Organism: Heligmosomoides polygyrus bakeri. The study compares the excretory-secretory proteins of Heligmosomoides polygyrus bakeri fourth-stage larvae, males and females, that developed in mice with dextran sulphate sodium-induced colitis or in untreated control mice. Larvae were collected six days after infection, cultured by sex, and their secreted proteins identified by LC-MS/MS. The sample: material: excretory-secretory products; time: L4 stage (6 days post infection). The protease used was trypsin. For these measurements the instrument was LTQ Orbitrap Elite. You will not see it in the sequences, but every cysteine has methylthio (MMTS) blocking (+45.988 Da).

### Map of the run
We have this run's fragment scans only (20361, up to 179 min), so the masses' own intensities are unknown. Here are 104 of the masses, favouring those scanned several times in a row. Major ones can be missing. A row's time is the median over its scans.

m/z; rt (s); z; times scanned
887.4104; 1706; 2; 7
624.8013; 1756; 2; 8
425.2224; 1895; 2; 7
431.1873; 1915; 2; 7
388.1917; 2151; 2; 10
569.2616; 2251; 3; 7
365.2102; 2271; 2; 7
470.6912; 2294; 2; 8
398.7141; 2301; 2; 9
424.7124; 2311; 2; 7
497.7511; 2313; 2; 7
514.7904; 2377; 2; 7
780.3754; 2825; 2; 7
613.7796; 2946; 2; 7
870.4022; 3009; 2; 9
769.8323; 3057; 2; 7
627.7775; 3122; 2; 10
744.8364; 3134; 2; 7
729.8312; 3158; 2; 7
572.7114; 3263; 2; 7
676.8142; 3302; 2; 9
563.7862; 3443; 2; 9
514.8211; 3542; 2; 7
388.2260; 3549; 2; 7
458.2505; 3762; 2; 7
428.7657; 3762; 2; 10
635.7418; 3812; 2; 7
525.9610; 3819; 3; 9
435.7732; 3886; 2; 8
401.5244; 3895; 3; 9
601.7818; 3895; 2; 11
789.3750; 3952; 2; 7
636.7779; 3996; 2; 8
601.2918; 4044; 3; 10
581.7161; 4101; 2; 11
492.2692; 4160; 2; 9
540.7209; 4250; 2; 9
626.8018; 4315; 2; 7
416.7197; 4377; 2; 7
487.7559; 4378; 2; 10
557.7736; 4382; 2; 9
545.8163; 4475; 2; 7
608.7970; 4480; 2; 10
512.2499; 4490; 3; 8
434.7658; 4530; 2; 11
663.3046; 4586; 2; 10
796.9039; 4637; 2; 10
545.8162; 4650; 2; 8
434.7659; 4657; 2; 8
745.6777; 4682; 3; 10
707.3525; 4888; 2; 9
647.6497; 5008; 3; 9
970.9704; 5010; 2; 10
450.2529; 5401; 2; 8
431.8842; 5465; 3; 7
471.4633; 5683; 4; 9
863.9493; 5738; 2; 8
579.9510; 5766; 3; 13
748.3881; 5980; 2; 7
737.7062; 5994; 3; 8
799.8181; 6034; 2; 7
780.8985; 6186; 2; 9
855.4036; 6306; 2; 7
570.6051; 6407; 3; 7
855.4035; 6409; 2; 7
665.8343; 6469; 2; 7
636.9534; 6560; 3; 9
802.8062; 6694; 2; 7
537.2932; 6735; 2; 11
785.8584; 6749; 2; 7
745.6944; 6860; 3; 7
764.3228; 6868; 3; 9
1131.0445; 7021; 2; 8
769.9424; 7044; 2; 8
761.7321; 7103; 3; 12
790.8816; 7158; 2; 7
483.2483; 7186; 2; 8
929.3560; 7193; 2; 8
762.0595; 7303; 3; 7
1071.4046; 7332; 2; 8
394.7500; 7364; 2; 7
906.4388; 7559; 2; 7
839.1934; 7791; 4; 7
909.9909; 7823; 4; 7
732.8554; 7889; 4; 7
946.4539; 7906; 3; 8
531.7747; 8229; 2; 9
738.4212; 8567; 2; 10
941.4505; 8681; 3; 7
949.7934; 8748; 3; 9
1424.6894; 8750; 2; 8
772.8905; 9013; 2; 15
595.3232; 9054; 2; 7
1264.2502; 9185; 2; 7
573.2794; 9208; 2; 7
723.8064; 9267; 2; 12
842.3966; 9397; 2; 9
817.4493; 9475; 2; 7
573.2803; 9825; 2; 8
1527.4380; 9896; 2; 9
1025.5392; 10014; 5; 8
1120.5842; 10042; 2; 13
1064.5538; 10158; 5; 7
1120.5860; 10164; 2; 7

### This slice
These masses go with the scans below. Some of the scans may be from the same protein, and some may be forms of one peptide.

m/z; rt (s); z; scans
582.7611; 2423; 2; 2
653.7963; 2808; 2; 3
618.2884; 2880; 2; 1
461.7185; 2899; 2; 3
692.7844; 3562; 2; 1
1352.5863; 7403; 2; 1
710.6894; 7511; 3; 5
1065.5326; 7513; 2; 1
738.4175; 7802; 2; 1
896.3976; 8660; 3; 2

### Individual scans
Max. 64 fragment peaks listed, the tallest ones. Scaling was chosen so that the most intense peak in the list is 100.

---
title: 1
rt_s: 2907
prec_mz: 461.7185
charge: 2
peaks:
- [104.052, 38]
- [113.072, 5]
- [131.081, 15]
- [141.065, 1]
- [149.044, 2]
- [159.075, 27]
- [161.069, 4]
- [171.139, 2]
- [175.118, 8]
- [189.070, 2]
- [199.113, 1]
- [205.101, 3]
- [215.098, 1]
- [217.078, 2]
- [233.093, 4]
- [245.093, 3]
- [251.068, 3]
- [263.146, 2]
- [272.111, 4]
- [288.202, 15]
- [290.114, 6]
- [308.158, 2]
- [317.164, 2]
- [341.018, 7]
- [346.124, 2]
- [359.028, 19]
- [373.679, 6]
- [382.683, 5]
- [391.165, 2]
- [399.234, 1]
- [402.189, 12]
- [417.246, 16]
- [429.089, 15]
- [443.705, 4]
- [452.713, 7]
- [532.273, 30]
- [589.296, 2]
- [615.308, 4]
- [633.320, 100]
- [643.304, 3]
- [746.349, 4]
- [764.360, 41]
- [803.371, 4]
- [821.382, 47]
Peptide call: TGMTDELR
ID confidence: near certain
Protein: SCP domain-containing protein (HPBE_LOCUS4593, A0A183FE39)
Peak identities: 175.118 y1; 288.202 y2; 417.246 y3; 532.273 y4; 633.320 y5; 317.164 y5^2; 764.360 y6; 382.683 y6^2; 821.382 y7; 159.075 b2; 290.114 b3; 391.165 b4; 399.234 y3-H2O; 615.308 y5-H2O; 308.158 y5-H2O^2; 746.349 y6-H2O; 373.679 y6-H2O^2; 803.371 y7-H2O; 402.189 y7-H2O^2; 141.065 b2-H2O; 131.081 a2; 452.713 p-H2O^2; 189.070 internal-GM; 205.101 internal-MT-CO; 233.093 internal-MT; 346.124 internal-TDE; 104.052 immonium M

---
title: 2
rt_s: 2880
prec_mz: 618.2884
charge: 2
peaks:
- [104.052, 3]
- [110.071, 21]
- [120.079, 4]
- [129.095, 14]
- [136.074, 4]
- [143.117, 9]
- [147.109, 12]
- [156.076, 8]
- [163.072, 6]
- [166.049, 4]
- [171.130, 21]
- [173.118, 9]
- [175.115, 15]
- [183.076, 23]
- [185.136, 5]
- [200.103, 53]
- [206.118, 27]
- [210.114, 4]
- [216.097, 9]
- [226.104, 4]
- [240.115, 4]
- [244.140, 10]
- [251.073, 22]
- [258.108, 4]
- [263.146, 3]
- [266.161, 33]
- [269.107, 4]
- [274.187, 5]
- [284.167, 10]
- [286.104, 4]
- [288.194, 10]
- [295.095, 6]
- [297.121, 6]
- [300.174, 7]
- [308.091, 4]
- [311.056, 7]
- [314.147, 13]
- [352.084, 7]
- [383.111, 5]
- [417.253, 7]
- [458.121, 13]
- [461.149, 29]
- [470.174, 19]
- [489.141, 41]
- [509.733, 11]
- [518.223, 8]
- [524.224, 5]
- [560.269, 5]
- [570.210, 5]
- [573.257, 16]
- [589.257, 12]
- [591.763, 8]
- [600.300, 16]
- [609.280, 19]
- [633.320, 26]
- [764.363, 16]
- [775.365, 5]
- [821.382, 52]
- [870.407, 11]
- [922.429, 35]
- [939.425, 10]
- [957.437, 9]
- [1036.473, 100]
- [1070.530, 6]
Compared with scan 1, the neutral mass is about 313.14 Da heavier. Shared peaks include scan 1's y5, y6 and y7.
Peptide call: AQNTGMTDELR
ID confidence: near certain
Protein: SCP domain-containing protein (HPBE_LOCUS4593, A0A183FE39)
Peak identities: 633.320 y5; 764.363 y6; 821.382 y7; 922.429 y8; 1036.473 y9; 200.103 b2; 314.147 b3; 509.733 y9-H2O^2; 183.076 b2-NH3; 297.121 b3-NH3; 609.280 p-H2O^2; 216.097 internal-NT; 104.052 immonium M

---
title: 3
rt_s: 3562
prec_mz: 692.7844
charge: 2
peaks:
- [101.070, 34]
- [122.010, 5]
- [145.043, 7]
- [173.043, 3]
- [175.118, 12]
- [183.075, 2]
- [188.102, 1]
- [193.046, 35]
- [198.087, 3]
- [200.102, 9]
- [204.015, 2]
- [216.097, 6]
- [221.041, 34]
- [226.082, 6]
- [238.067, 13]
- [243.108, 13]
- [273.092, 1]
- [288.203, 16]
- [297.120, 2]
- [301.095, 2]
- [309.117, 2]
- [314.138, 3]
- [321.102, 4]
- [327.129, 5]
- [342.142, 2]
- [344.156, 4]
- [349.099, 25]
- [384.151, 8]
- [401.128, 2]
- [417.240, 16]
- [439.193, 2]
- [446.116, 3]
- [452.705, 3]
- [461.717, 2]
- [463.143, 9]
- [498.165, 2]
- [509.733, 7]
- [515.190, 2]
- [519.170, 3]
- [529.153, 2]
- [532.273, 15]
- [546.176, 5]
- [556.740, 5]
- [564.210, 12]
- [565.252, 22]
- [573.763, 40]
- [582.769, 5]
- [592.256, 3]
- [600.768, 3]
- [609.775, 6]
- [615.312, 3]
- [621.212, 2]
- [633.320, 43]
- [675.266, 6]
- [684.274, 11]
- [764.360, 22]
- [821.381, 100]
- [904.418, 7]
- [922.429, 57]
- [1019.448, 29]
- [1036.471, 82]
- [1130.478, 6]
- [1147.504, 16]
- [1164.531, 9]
Relative to scan 2, the neutral mass is about 148.99 Da heavier. Shared peaks include scan 2's y5, y6, y7, y8 and y9. Moved by the same mass: that scan's b2 to 349.099 (b3 here), b3 to 463.143 (b4 here).
Peptide call: CAQNTGMTDELR
ID confidence: near certain
Protein: SCP domain-containing protein (HPBE_LOCUS4593, A0A183FE39)
Peak identities: 175.118 y1; 288.203 y2; 532.273 y4; 633.320 y5; 764.360 y6; 821.381 y7; 922.429 y8; 461.717 y8^2; 1036.471 y9; 1164.531 y10; 582.769 y10^2; 221.041 b2; 349.099 b3; 463.143 b4; 621.212 b6; 615.312 y5-H2O; 904.418 y8-H2O; 1019.448 y9-NH3; 509.733 y9-H2O^2; 1147.504 y10-NH3; 573.763 y10-H2O^2; 609.775 y11-NH3^2; 446.116 b4-NH3; 546.176 b5-H2O; 122.010 a1; 193.046 a2; 321.102 a3; 684.274 p-NH3^2; 188.102 internal-NT-CO; 198.087 internal-NT-H2O; 200.102 internal-AQ; 216.097 internal-NT; 243.108 internal-QN; 344.156 internal-QNT; 101.070 immonium Q

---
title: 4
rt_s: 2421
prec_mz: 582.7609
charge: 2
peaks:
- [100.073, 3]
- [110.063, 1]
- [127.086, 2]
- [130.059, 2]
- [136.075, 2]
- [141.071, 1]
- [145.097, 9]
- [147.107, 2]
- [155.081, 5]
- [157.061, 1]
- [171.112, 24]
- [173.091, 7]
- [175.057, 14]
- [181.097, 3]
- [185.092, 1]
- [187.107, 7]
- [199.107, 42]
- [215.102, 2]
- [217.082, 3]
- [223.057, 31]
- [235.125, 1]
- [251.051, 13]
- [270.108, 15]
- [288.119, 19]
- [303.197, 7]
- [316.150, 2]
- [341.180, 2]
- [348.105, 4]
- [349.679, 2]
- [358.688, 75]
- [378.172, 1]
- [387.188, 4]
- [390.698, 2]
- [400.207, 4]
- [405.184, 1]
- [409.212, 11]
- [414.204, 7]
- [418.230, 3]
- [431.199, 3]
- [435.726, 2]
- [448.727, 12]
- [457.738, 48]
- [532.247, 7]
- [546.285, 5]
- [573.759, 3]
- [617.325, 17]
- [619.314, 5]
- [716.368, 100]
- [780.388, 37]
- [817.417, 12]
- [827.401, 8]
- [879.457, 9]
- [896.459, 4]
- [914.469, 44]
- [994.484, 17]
Peptide call: TCPTPSTQAGR
ID confidence: near certain
Protein: SCP domain-containing protein (HPBE_LOCUS4593, A0A183FE39)
Peak identities: 619.314 y6; 716.368 y7; 358.688 y7^2; 817.417 y8; 409.212 y8^2; 914.469 y9; 457.738 y9^2; 251.051 b2; 348.105 b3; 349.679 y7-H2O^2; 400.207 y8-H2O^2; 896.459 y9-H2O; 223.057 a2; 573.759 p-H2O^2; 171.112 internal-PT-CO; 181.097 internal-PT-H2O; 185.092 internal-PS; 199.107 internal-PT; 387.188 internal-TPST

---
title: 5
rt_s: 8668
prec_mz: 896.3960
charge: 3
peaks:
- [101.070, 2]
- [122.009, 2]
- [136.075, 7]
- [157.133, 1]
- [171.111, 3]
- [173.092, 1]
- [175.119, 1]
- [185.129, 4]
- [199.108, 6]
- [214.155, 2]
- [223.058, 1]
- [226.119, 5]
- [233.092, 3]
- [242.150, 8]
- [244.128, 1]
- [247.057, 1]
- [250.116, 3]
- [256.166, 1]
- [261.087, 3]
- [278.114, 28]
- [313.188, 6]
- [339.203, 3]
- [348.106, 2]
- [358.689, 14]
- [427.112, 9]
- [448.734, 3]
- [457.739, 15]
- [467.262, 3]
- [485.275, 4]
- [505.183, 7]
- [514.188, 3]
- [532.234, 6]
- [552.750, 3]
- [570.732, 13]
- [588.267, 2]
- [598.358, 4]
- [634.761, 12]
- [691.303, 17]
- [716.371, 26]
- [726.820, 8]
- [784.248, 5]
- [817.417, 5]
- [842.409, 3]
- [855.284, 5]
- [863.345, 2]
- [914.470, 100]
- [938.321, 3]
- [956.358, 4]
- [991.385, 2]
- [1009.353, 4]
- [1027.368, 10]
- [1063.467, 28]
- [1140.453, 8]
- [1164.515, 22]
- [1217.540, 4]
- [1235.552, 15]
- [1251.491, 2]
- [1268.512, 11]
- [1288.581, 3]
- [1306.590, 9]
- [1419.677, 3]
Against scan 4, this peptide measures about 1522.66 Da heavier. The peaks in common include that scan's y7, y7^2, y8, y9 and y9^2.
Peptide call: YNCPMEATAIQLAATCPTPSTQAGR
ID confidence: near certain
Protein: SCP domain-containing protein (HPBE_LOCUS4593, A0A183FE39)
Peak identities: 175.119 y1; 716.371 y7; 358.689 y7^2; 817.417 y8; 914.470 y9; 457.739 y9^2; 1063.467 y10; 532.234 y10^2; 1164.515 y11; 1235.552 y12; 1306.590 y13; 1419.677 y14; 278.114 b2; 427.112 b3; 784.248 b6; 855.284 b7; 1027.368 b9; 1140.453 b10; 1268.512 b11; 448.734 y9-H2O^2; 1217.540 y12-H2O; 1288.581 y13-H2O; 261.087 b2-NH3; 938.321 b8-H2O; 1009.353 b9-H2O; 1251.491 b11-NH3; 250.116 a2; 157.133 internal-AI-CO; 173.092 internal-AT; 185.129 internal-AI; 199.108 internal-PT; 214.155 internal-IQ-CO; 226.119 internal-ATA-H2O; 242.150 internal-IQ; 244.128 internal-ATA; 247.057 internal-CP; 256.166 internal-LAA; 313.188 internal-AIQ; 348.106 internal-TCP; 101.070 immonium Q; 136.075 immonium Y

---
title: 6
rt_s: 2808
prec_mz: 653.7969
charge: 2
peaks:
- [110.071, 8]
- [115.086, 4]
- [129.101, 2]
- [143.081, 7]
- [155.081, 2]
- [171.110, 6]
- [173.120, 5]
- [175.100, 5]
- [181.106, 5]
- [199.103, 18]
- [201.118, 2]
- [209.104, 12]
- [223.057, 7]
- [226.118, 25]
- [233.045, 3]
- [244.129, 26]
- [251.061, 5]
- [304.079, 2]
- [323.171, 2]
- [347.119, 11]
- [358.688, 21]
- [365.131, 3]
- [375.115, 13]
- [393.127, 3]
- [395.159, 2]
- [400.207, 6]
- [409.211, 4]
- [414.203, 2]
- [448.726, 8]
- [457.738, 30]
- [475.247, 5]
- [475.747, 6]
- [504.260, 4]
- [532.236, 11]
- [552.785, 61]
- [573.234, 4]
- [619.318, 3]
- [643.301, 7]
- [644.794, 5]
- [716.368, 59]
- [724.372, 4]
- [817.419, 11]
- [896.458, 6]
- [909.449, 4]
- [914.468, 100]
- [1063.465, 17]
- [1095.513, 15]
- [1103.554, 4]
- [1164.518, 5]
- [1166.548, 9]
Compared with scan 4, the neutral mass is about 142.07 Da heavier. The peaks in common include scan 4's y6, y7, y7^2, y8, y8^2, y9 and y9^2. Shifted by that mass: scan 4's b2 to 393.127 (b4 here).
Peptide call: AATCPTPSTQAGR
ID confidence: near certain
Protein: SCP domain-containing protein (HPBE_LOCUS4593, A0A183FE39)
Peak identities: 619.318 y6; 716.368 y7; 358.688 y7^2; 817.419 y8; 409.211 y8^2; 914.468 y9; 457.738 y9^2; 1063.465 y10; 532.236 y10^2; 1164.518 y11; 143.081 b2; 244.129 b3; 393.127 b4; 400.207 y8-H2O^2; 896.458 y9-H2O; 226.118 b3-H2O; 375.115 b4-H2O; 115.086 a2; 365.131 a4; 644.794 p-H2O^2

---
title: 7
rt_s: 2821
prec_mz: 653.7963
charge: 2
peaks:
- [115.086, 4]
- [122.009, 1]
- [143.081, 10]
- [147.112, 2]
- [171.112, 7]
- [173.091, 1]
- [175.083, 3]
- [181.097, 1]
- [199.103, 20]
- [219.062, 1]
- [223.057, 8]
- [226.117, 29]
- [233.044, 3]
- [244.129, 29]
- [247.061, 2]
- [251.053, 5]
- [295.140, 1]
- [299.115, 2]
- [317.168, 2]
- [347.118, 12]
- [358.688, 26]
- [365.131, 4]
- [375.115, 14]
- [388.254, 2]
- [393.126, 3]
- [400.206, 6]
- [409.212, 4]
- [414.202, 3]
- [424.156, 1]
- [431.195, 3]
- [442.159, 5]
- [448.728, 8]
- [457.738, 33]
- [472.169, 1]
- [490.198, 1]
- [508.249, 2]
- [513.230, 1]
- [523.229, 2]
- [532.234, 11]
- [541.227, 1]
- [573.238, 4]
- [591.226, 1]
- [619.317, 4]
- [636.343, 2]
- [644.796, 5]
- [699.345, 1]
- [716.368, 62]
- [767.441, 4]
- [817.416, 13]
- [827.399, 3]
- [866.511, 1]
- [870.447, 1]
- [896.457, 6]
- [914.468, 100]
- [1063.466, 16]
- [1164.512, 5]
The same precursor as scan 6 and at about the same time. Recurring here: that scan's y7^2, y8, y8^2, y9, y9^2, y10, y10^2 and y11.
Peptide call: AATCPTPSTQAGR
ID confidence: near certain
Protein: SCP domain-containing protein (HPBE_LOCUS4593, A0A183FE39)
Peak identities: 619.317 y6; 716.368 y7; 358.688 y7^2; 817.416 y8; 409.212 y8^2; 914.468 y9; 457.738 y9^2; 1063.466 y10; 532.234 y10^2; 1164.512 y11; 143.081 b2; 244.129 b3; 393.126 b4; 591.226 b6; 699.345 y7-NH3; 400.206 y8-H2O^2; 896.457 y9-H2O; 448.728 y9-H2O^2; 523.229 y10-H2O^2; 226.117 b3-H2O; 375.115 b4-H2O; 472.169 b5-H2O; 115.086 a2; 365.131 a4; 644.796 p-H2O^2; 173.091 internal-AT; 223.057 internal-TC-CO; 251.053 internal-TC

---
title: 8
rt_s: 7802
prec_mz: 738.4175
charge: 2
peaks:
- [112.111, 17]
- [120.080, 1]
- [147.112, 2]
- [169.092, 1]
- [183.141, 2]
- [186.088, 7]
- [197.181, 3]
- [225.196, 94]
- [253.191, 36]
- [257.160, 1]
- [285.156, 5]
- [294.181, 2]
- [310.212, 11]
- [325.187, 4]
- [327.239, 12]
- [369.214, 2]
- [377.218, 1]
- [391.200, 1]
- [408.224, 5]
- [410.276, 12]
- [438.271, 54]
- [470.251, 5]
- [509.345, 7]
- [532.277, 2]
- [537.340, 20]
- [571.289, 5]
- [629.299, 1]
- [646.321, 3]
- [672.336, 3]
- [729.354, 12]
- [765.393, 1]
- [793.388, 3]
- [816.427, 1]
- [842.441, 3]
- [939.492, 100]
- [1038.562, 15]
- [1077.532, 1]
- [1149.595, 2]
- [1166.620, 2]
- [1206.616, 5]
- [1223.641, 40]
Peptide call: (+26.02)-LIGQVPIGTYNFK
ID confidence: very likely
Protein: SCP domain-containing protein (HPBE_LOCUS4593, A0A183FE39)
Peak identities: 147.112 y1; 294.181 y2; 408.224 y3; 571.289 y4; 672.336 y5; 729.354 y6; 842.441 y7; 939.492 y8; 470.251 y8^2; 1038.562 y9; 1166.620 y10; 1223.641 y11; 253.191 b2; 310.212 b3; 438.271 b4; 537.340 b5; 391.200 y3-NH3; 1149.595 y10-NH3; 1206.616 y11-NH3; 112.111 a1; 225.196 a2; 410.276 a4; 509.345 a5; 186.088 internal-GQ; 285.156 internal-GQV; 325.187 internal-QVP; 369.214 internal-PIGT; 532.277 internal-PIGTY; 646.321 internal-PIGTYN; 120.080 immonium F

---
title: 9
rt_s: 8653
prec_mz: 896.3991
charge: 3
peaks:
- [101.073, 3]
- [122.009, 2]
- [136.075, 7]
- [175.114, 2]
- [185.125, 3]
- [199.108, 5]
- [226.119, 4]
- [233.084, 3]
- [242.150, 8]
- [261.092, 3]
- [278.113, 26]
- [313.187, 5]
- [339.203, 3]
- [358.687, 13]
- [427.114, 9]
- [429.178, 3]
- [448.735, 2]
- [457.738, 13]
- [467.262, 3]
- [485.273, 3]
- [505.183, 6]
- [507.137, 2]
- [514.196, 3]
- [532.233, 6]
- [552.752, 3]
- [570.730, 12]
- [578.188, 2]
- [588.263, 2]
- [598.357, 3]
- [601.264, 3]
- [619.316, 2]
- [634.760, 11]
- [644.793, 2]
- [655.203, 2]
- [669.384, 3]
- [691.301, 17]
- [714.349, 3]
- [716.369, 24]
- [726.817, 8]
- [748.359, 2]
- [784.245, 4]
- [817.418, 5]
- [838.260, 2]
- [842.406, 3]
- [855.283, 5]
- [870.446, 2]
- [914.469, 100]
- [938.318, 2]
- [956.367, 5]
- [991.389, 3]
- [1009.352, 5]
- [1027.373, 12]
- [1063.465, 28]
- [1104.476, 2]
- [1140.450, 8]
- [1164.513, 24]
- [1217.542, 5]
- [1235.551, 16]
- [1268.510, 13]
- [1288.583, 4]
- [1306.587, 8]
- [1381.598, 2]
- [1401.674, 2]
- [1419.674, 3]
Same precursor as scan 5 and at about the same time. Recurring here: scan 5's y9, y9^2, y10, y10^2, y11, y12, y13 and y14.
Peptide call: YNCPMEATAIQLAATCPTPSTQAGR
ID confidence: near certain
Protein: SCP domain-containing protein (HPBE_LOCUS4593, A0A183FE39)
Peak identities: 619.316 y6; 716.369 y7; 358.687 y7^2; 817.418 y8; 914.469 y9; 457.738 y9^2; 1063.465 y10; 532.233 y10^2; 1164.513 y11; 1235.551 y12; 1306.587 y13; 1419.674 y14; 278.113 b2; 427.114 b3; 655.203 b5; 784.245 b6; 855.283 b7; 1027.373 b9; 1140.450 b10; 1268.510 b11; 1381.598 b12; 448.735 y9-H2O^2; 1217.542 y12-H2O; 1288.583 y13-H2O; 644.793 y13-H2O^2; 507.137 b4-NH3; 838.260 b7-NH3; 938.318 b8-H2O; 1009.352 b9-H2O; 199.108 internal-PT; 242.150 internal-IQ; 261.092 internal-ME; 313.187 internal-AIQ; 429.178 internal-PMEA; 601.264 internal-PMEATA; 136.075 immonium Y

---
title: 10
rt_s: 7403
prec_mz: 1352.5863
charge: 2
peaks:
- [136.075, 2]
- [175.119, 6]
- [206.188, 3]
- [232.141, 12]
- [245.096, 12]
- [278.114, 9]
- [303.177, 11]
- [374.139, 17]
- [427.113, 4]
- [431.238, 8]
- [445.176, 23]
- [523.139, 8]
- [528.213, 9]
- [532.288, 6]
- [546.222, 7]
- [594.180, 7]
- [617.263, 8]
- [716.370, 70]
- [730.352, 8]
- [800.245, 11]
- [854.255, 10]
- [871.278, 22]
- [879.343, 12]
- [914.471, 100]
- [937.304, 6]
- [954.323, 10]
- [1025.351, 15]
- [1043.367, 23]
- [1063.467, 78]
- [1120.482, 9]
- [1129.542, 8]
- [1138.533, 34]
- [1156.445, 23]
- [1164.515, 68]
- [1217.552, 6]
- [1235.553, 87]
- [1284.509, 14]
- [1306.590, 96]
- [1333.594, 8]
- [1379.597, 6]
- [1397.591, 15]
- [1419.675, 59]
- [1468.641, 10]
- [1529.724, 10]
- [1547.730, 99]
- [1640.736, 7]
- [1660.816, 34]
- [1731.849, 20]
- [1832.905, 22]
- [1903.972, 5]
Peptide call: YNCPM(+15.99)EATAIQLAATCPTPSTQAGR at M+1
ID confidence: likely
Other possibilities: YNCP(+15.99)MEATAIQLAATCPTPSTQAGR at M+1 - long shot
The site of the modification is ambiguous.
Protein: SCP domain-containing protein (HPBE_LOCUS4593, A0A183FE39)
Peak identities for the first candidate: 175.119 y1; 232.141 y2; 303.177 y3; 431.238 y4; 532.288 y5; 716.370 y7; 914.471 y9; 1063.467 y10; 1164.515 y11; 1235.553 y12; 1306.590 y13; 1419.675 y14; 1547.730 y15; 1660.816 y16; 1731.849 y17; 1832.905 y18; 278.114 b2; 427.113 b3; 800.245 b6; 871.278 b7; 1043.367 b9; 1156.445 b10; 1284.509 b11; 1397.591 b12; 1468.641 b13; 1217.552 y12-H2O; 1529.724 y15-H2O; 854.255 b7-NH3; 954.323 b8-H2O; 1025.351 b9-H2O; 1333.594 b12-CH4SO; 245.096 internal-PM(+15.99); 374.139 internal-PM(+15.99)E; 445.176 internal-PM(+15.99)EA; 523.139 internal-CPM(+15.99)E; 546.222 internal-PM(+15.99)EAT; 617.263 internal-PM(+15.99)EATA; 136.075 immonium Y

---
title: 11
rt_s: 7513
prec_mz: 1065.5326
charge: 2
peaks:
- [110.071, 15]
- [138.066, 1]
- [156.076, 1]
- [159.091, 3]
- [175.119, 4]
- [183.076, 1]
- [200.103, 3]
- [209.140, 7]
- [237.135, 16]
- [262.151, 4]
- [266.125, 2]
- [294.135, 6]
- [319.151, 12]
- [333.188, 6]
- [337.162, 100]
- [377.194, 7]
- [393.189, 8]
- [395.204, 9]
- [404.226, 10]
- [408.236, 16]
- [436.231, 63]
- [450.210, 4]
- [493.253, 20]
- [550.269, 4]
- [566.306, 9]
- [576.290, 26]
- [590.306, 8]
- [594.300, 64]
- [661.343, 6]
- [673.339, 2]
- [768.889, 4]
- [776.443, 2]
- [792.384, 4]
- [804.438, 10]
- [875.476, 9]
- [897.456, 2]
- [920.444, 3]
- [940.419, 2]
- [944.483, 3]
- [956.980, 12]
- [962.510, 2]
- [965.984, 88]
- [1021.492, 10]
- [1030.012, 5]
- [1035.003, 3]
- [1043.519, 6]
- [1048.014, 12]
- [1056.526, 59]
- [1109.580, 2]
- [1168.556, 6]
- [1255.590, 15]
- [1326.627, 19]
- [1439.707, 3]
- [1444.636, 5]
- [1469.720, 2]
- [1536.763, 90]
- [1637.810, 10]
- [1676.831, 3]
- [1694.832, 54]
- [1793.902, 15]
Peptide call: AQHVGTPIASFTQMAWAASR
ID confidence: near certain
Protein: SCP domain-containing protein (HPBE_LOCUS4593, A0A183FE39)
Peak identities: 175.119 y1; 262.151 y2; 333.188 y3; 404.226 y4; 590.306 y5; 661.343 y6; 792.384 y7; 920.444 y8; 1021.492 y9; 1168.556 y10; 1255.590 y11; 1326.627 y12; 1439.707 y13; 1536.763 y14; 768.889 y14^2; 1637.810 y15; 1694.832 y16; 1793.902 y17; 897.456 y17^2; 965.984 y18^2; 1030.012 y19^2; 200.103 b2; 337.162 b3; 436.231 b4; 493.253 b5; 594.300 b6; 804.438 b8; 875.476 b9; 962.510 b10; 1109.580 b11; 1469.720 b14; 1676.831 y16-H2O; 956.980 y18-H2O^2; 183.076 b2-NH3; 319.151 b3-H2O; 576.290 b6-H2O; 673.339 b7-H2O; 408.236 a4; 566.306 a6; 776.443 a8; 1056.526 p-H2O^2; 209.140 internal-HV-CO; 237.135 internal-HV; 266.125 internal-QH; 395.204 internal-HVGT; 110.071 immonium H; 159.091 immonium W

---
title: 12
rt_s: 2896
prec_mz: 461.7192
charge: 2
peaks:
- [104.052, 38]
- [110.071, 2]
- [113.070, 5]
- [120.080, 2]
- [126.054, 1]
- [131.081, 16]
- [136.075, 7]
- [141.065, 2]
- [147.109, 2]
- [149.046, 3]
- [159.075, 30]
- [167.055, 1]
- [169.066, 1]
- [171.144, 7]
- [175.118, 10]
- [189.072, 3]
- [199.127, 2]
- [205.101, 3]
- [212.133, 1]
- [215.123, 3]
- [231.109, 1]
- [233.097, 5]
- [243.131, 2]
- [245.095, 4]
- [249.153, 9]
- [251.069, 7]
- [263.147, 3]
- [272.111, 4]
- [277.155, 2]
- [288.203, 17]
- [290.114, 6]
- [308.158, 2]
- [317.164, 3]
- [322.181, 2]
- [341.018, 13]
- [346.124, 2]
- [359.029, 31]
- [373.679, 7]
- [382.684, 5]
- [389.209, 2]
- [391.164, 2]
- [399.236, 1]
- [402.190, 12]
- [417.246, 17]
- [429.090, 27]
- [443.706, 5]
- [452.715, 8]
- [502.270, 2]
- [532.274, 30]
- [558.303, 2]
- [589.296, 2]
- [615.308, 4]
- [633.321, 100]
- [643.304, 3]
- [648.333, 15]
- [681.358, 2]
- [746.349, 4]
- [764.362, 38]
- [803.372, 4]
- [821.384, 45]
Same precursor as scan 1 and at about the same time. Recurring here: scan 1's y2, y3, y4, y5, y5^2, y6, y6^2 and y7.
Peptide call: TGMTDELR
ID confidence: near certain
Protein: SCP domain-containing protein (HPBE_LOCUS4593, A0A183FE39)
Peak identities: 175.118 y1; 288.203 y2; 417.246 y3; 532.274 y4; 633.321 y5; 317.164 y5^2; 764.362 y6; 382.684 y6^2; 821.384 y7; 159.075 b2; 290.114 b3; 391.164 b4; 399.236 y3-H2O; 615.308 y5-H2O; 308.158 y5-H2O^2; 746.349 y6-H2O; 373.679 y6-H2O^2; 803.372 y7-H2O; 402.190 y7-H2O^2; 141.065 b2-H2O; 131.081 a2; 452.715 p-H2O^2; 205.101 internal-MT-CO; 233.097 internal-MT; 346.124 internal-TDE; 104.052 immonium M

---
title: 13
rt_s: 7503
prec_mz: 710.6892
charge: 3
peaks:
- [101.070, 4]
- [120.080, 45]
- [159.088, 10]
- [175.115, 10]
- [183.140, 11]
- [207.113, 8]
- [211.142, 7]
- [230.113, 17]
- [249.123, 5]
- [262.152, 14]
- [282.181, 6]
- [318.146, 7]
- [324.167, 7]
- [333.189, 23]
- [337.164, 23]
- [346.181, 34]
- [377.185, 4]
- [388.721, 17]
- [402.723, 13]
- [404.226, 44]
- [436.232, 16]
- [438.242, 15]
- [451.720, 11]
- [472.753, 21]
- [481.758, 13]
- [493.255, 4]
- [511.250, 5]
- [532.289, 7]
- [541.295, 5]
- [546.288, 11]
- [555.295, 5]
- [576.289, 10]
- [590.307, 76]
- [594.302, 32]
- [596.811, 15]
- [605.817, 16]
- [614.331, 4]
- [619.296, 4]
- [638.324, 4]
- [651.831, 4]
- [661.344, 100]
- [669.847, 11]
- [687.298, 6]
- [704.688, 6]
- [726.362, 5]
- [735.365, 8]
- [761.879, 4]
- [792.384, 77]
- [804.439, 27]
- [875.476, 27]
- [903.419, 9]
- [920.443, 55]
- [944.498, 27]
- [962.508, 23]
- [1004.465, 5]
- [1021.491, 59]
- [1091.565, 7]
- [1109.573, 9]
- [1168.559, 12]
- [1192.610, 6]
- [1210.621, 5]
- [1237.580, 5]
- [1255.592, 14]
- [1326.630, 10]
Same neutral mass as scan 11, at another charge and at about the same time. Recurring here: scan 11's y5, y6, y7, y8, y9, y10, y11 and y12.
Peptide call: AQHVGTPIASFTQMAWAASR
ID confidence: near certain
Protein: SCP domain-containing protein (HPBE_LOCUS4593, A0A183FE39)
Peak identities: 262.152 y2; 333.189 y3; 404.226 y4; 590.307 y5; 661.344 y6; 792.384 y7; 920.443 y8; 1021.491 y9; 511.250 y9^2; 1168.559 y10; 1255.592 y11; 1326.630 y12; 337.164 b3; 436.232 b4; 493.255 b5; 594.302 b6; 346.181 b7^2; 804.439 b8; 402.723 b8^2; 875.476 b9; 438.242 b9^2; 962.508 b10; 481.758 b10^2; 1109.573 b11; 555.295 b11^2; 1210.621 b12; 605.817 b12^2; 669.847 b13^2; 735.365 b14^2; 903.419 y8-NH3; 451.720 y8-H2O^2; 1004.465 y9-NH3; 1237.580 y11-H2O; 619.296 y11-H2O^2; 576.289 b6-H2O; 944.498 b10-H2O; 472.753 b10-H2O^2; 1091.565 b11-H2O; 546.288 b11-H2O^2; 1192.610 b12-H2O; 596.811 b12-H2O^2; 726.362 b14-H2O^2; 761.879 b15-H2O^2; 704.688 p-H2O^3; 230.113 internal-TQ; 249.123 internal-FT; 282.181 internal-PIA; 377.185 internal-FTQ; 101.070 immonium Q; 120.080 immonium F

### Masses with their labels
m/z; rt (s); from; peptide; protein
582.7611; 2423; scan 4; TCPTPSTQAGR; SCP domain-containing protein (A0A183FE39)
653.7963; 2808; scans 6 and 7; AATCPTPSTQAGR; SCP domain-containing protein (A0A183FE39)
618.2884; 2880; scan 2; AQNTGMTDELR; SCP domain-containing protein (A0A183FE39)
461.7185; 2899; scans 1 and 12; TGMTDELR; SCP domain-containing protein (A0A183FE39)
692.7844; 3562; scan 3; CAQNTGMTDELR; SCP domain-containing protein (A0A183FE39)
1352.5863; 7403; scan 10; YNCPM(+15.99)EATAIQLAATCPTPSTQAGR at M+1 (site uncertain); SCP domain-containing protein (A0A183FE39)
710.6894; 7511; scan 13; AQHVGTPIASFTQMAWAASR; SCP domain-containing protein (A0A183FE39)
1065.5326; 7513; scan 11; AQHVGTPIASFTQMAWAASR; SCP domain-containing protein (A0A183FE39)
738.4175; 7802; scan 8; (+26.02)-LIGQVPIGTYNFK; SCP domain-containing protein (A0A183FE39)
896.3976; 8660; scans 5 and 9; YNCPMEATAIQLAATCPTPSTQAGR; SCP domain-containing protein (A0A183FE39)

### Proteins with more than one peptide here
- Scans 1, 2, 3, 4, 5, 6, 7, 8, 9, 10, 11, 12 and 13: 8 peptides of SCP domain-containing protein (HPBE_LOCUS4593, A0A183FE39). These scans cover residues 236-247, 285-322 and 354-373 of its 449 residues.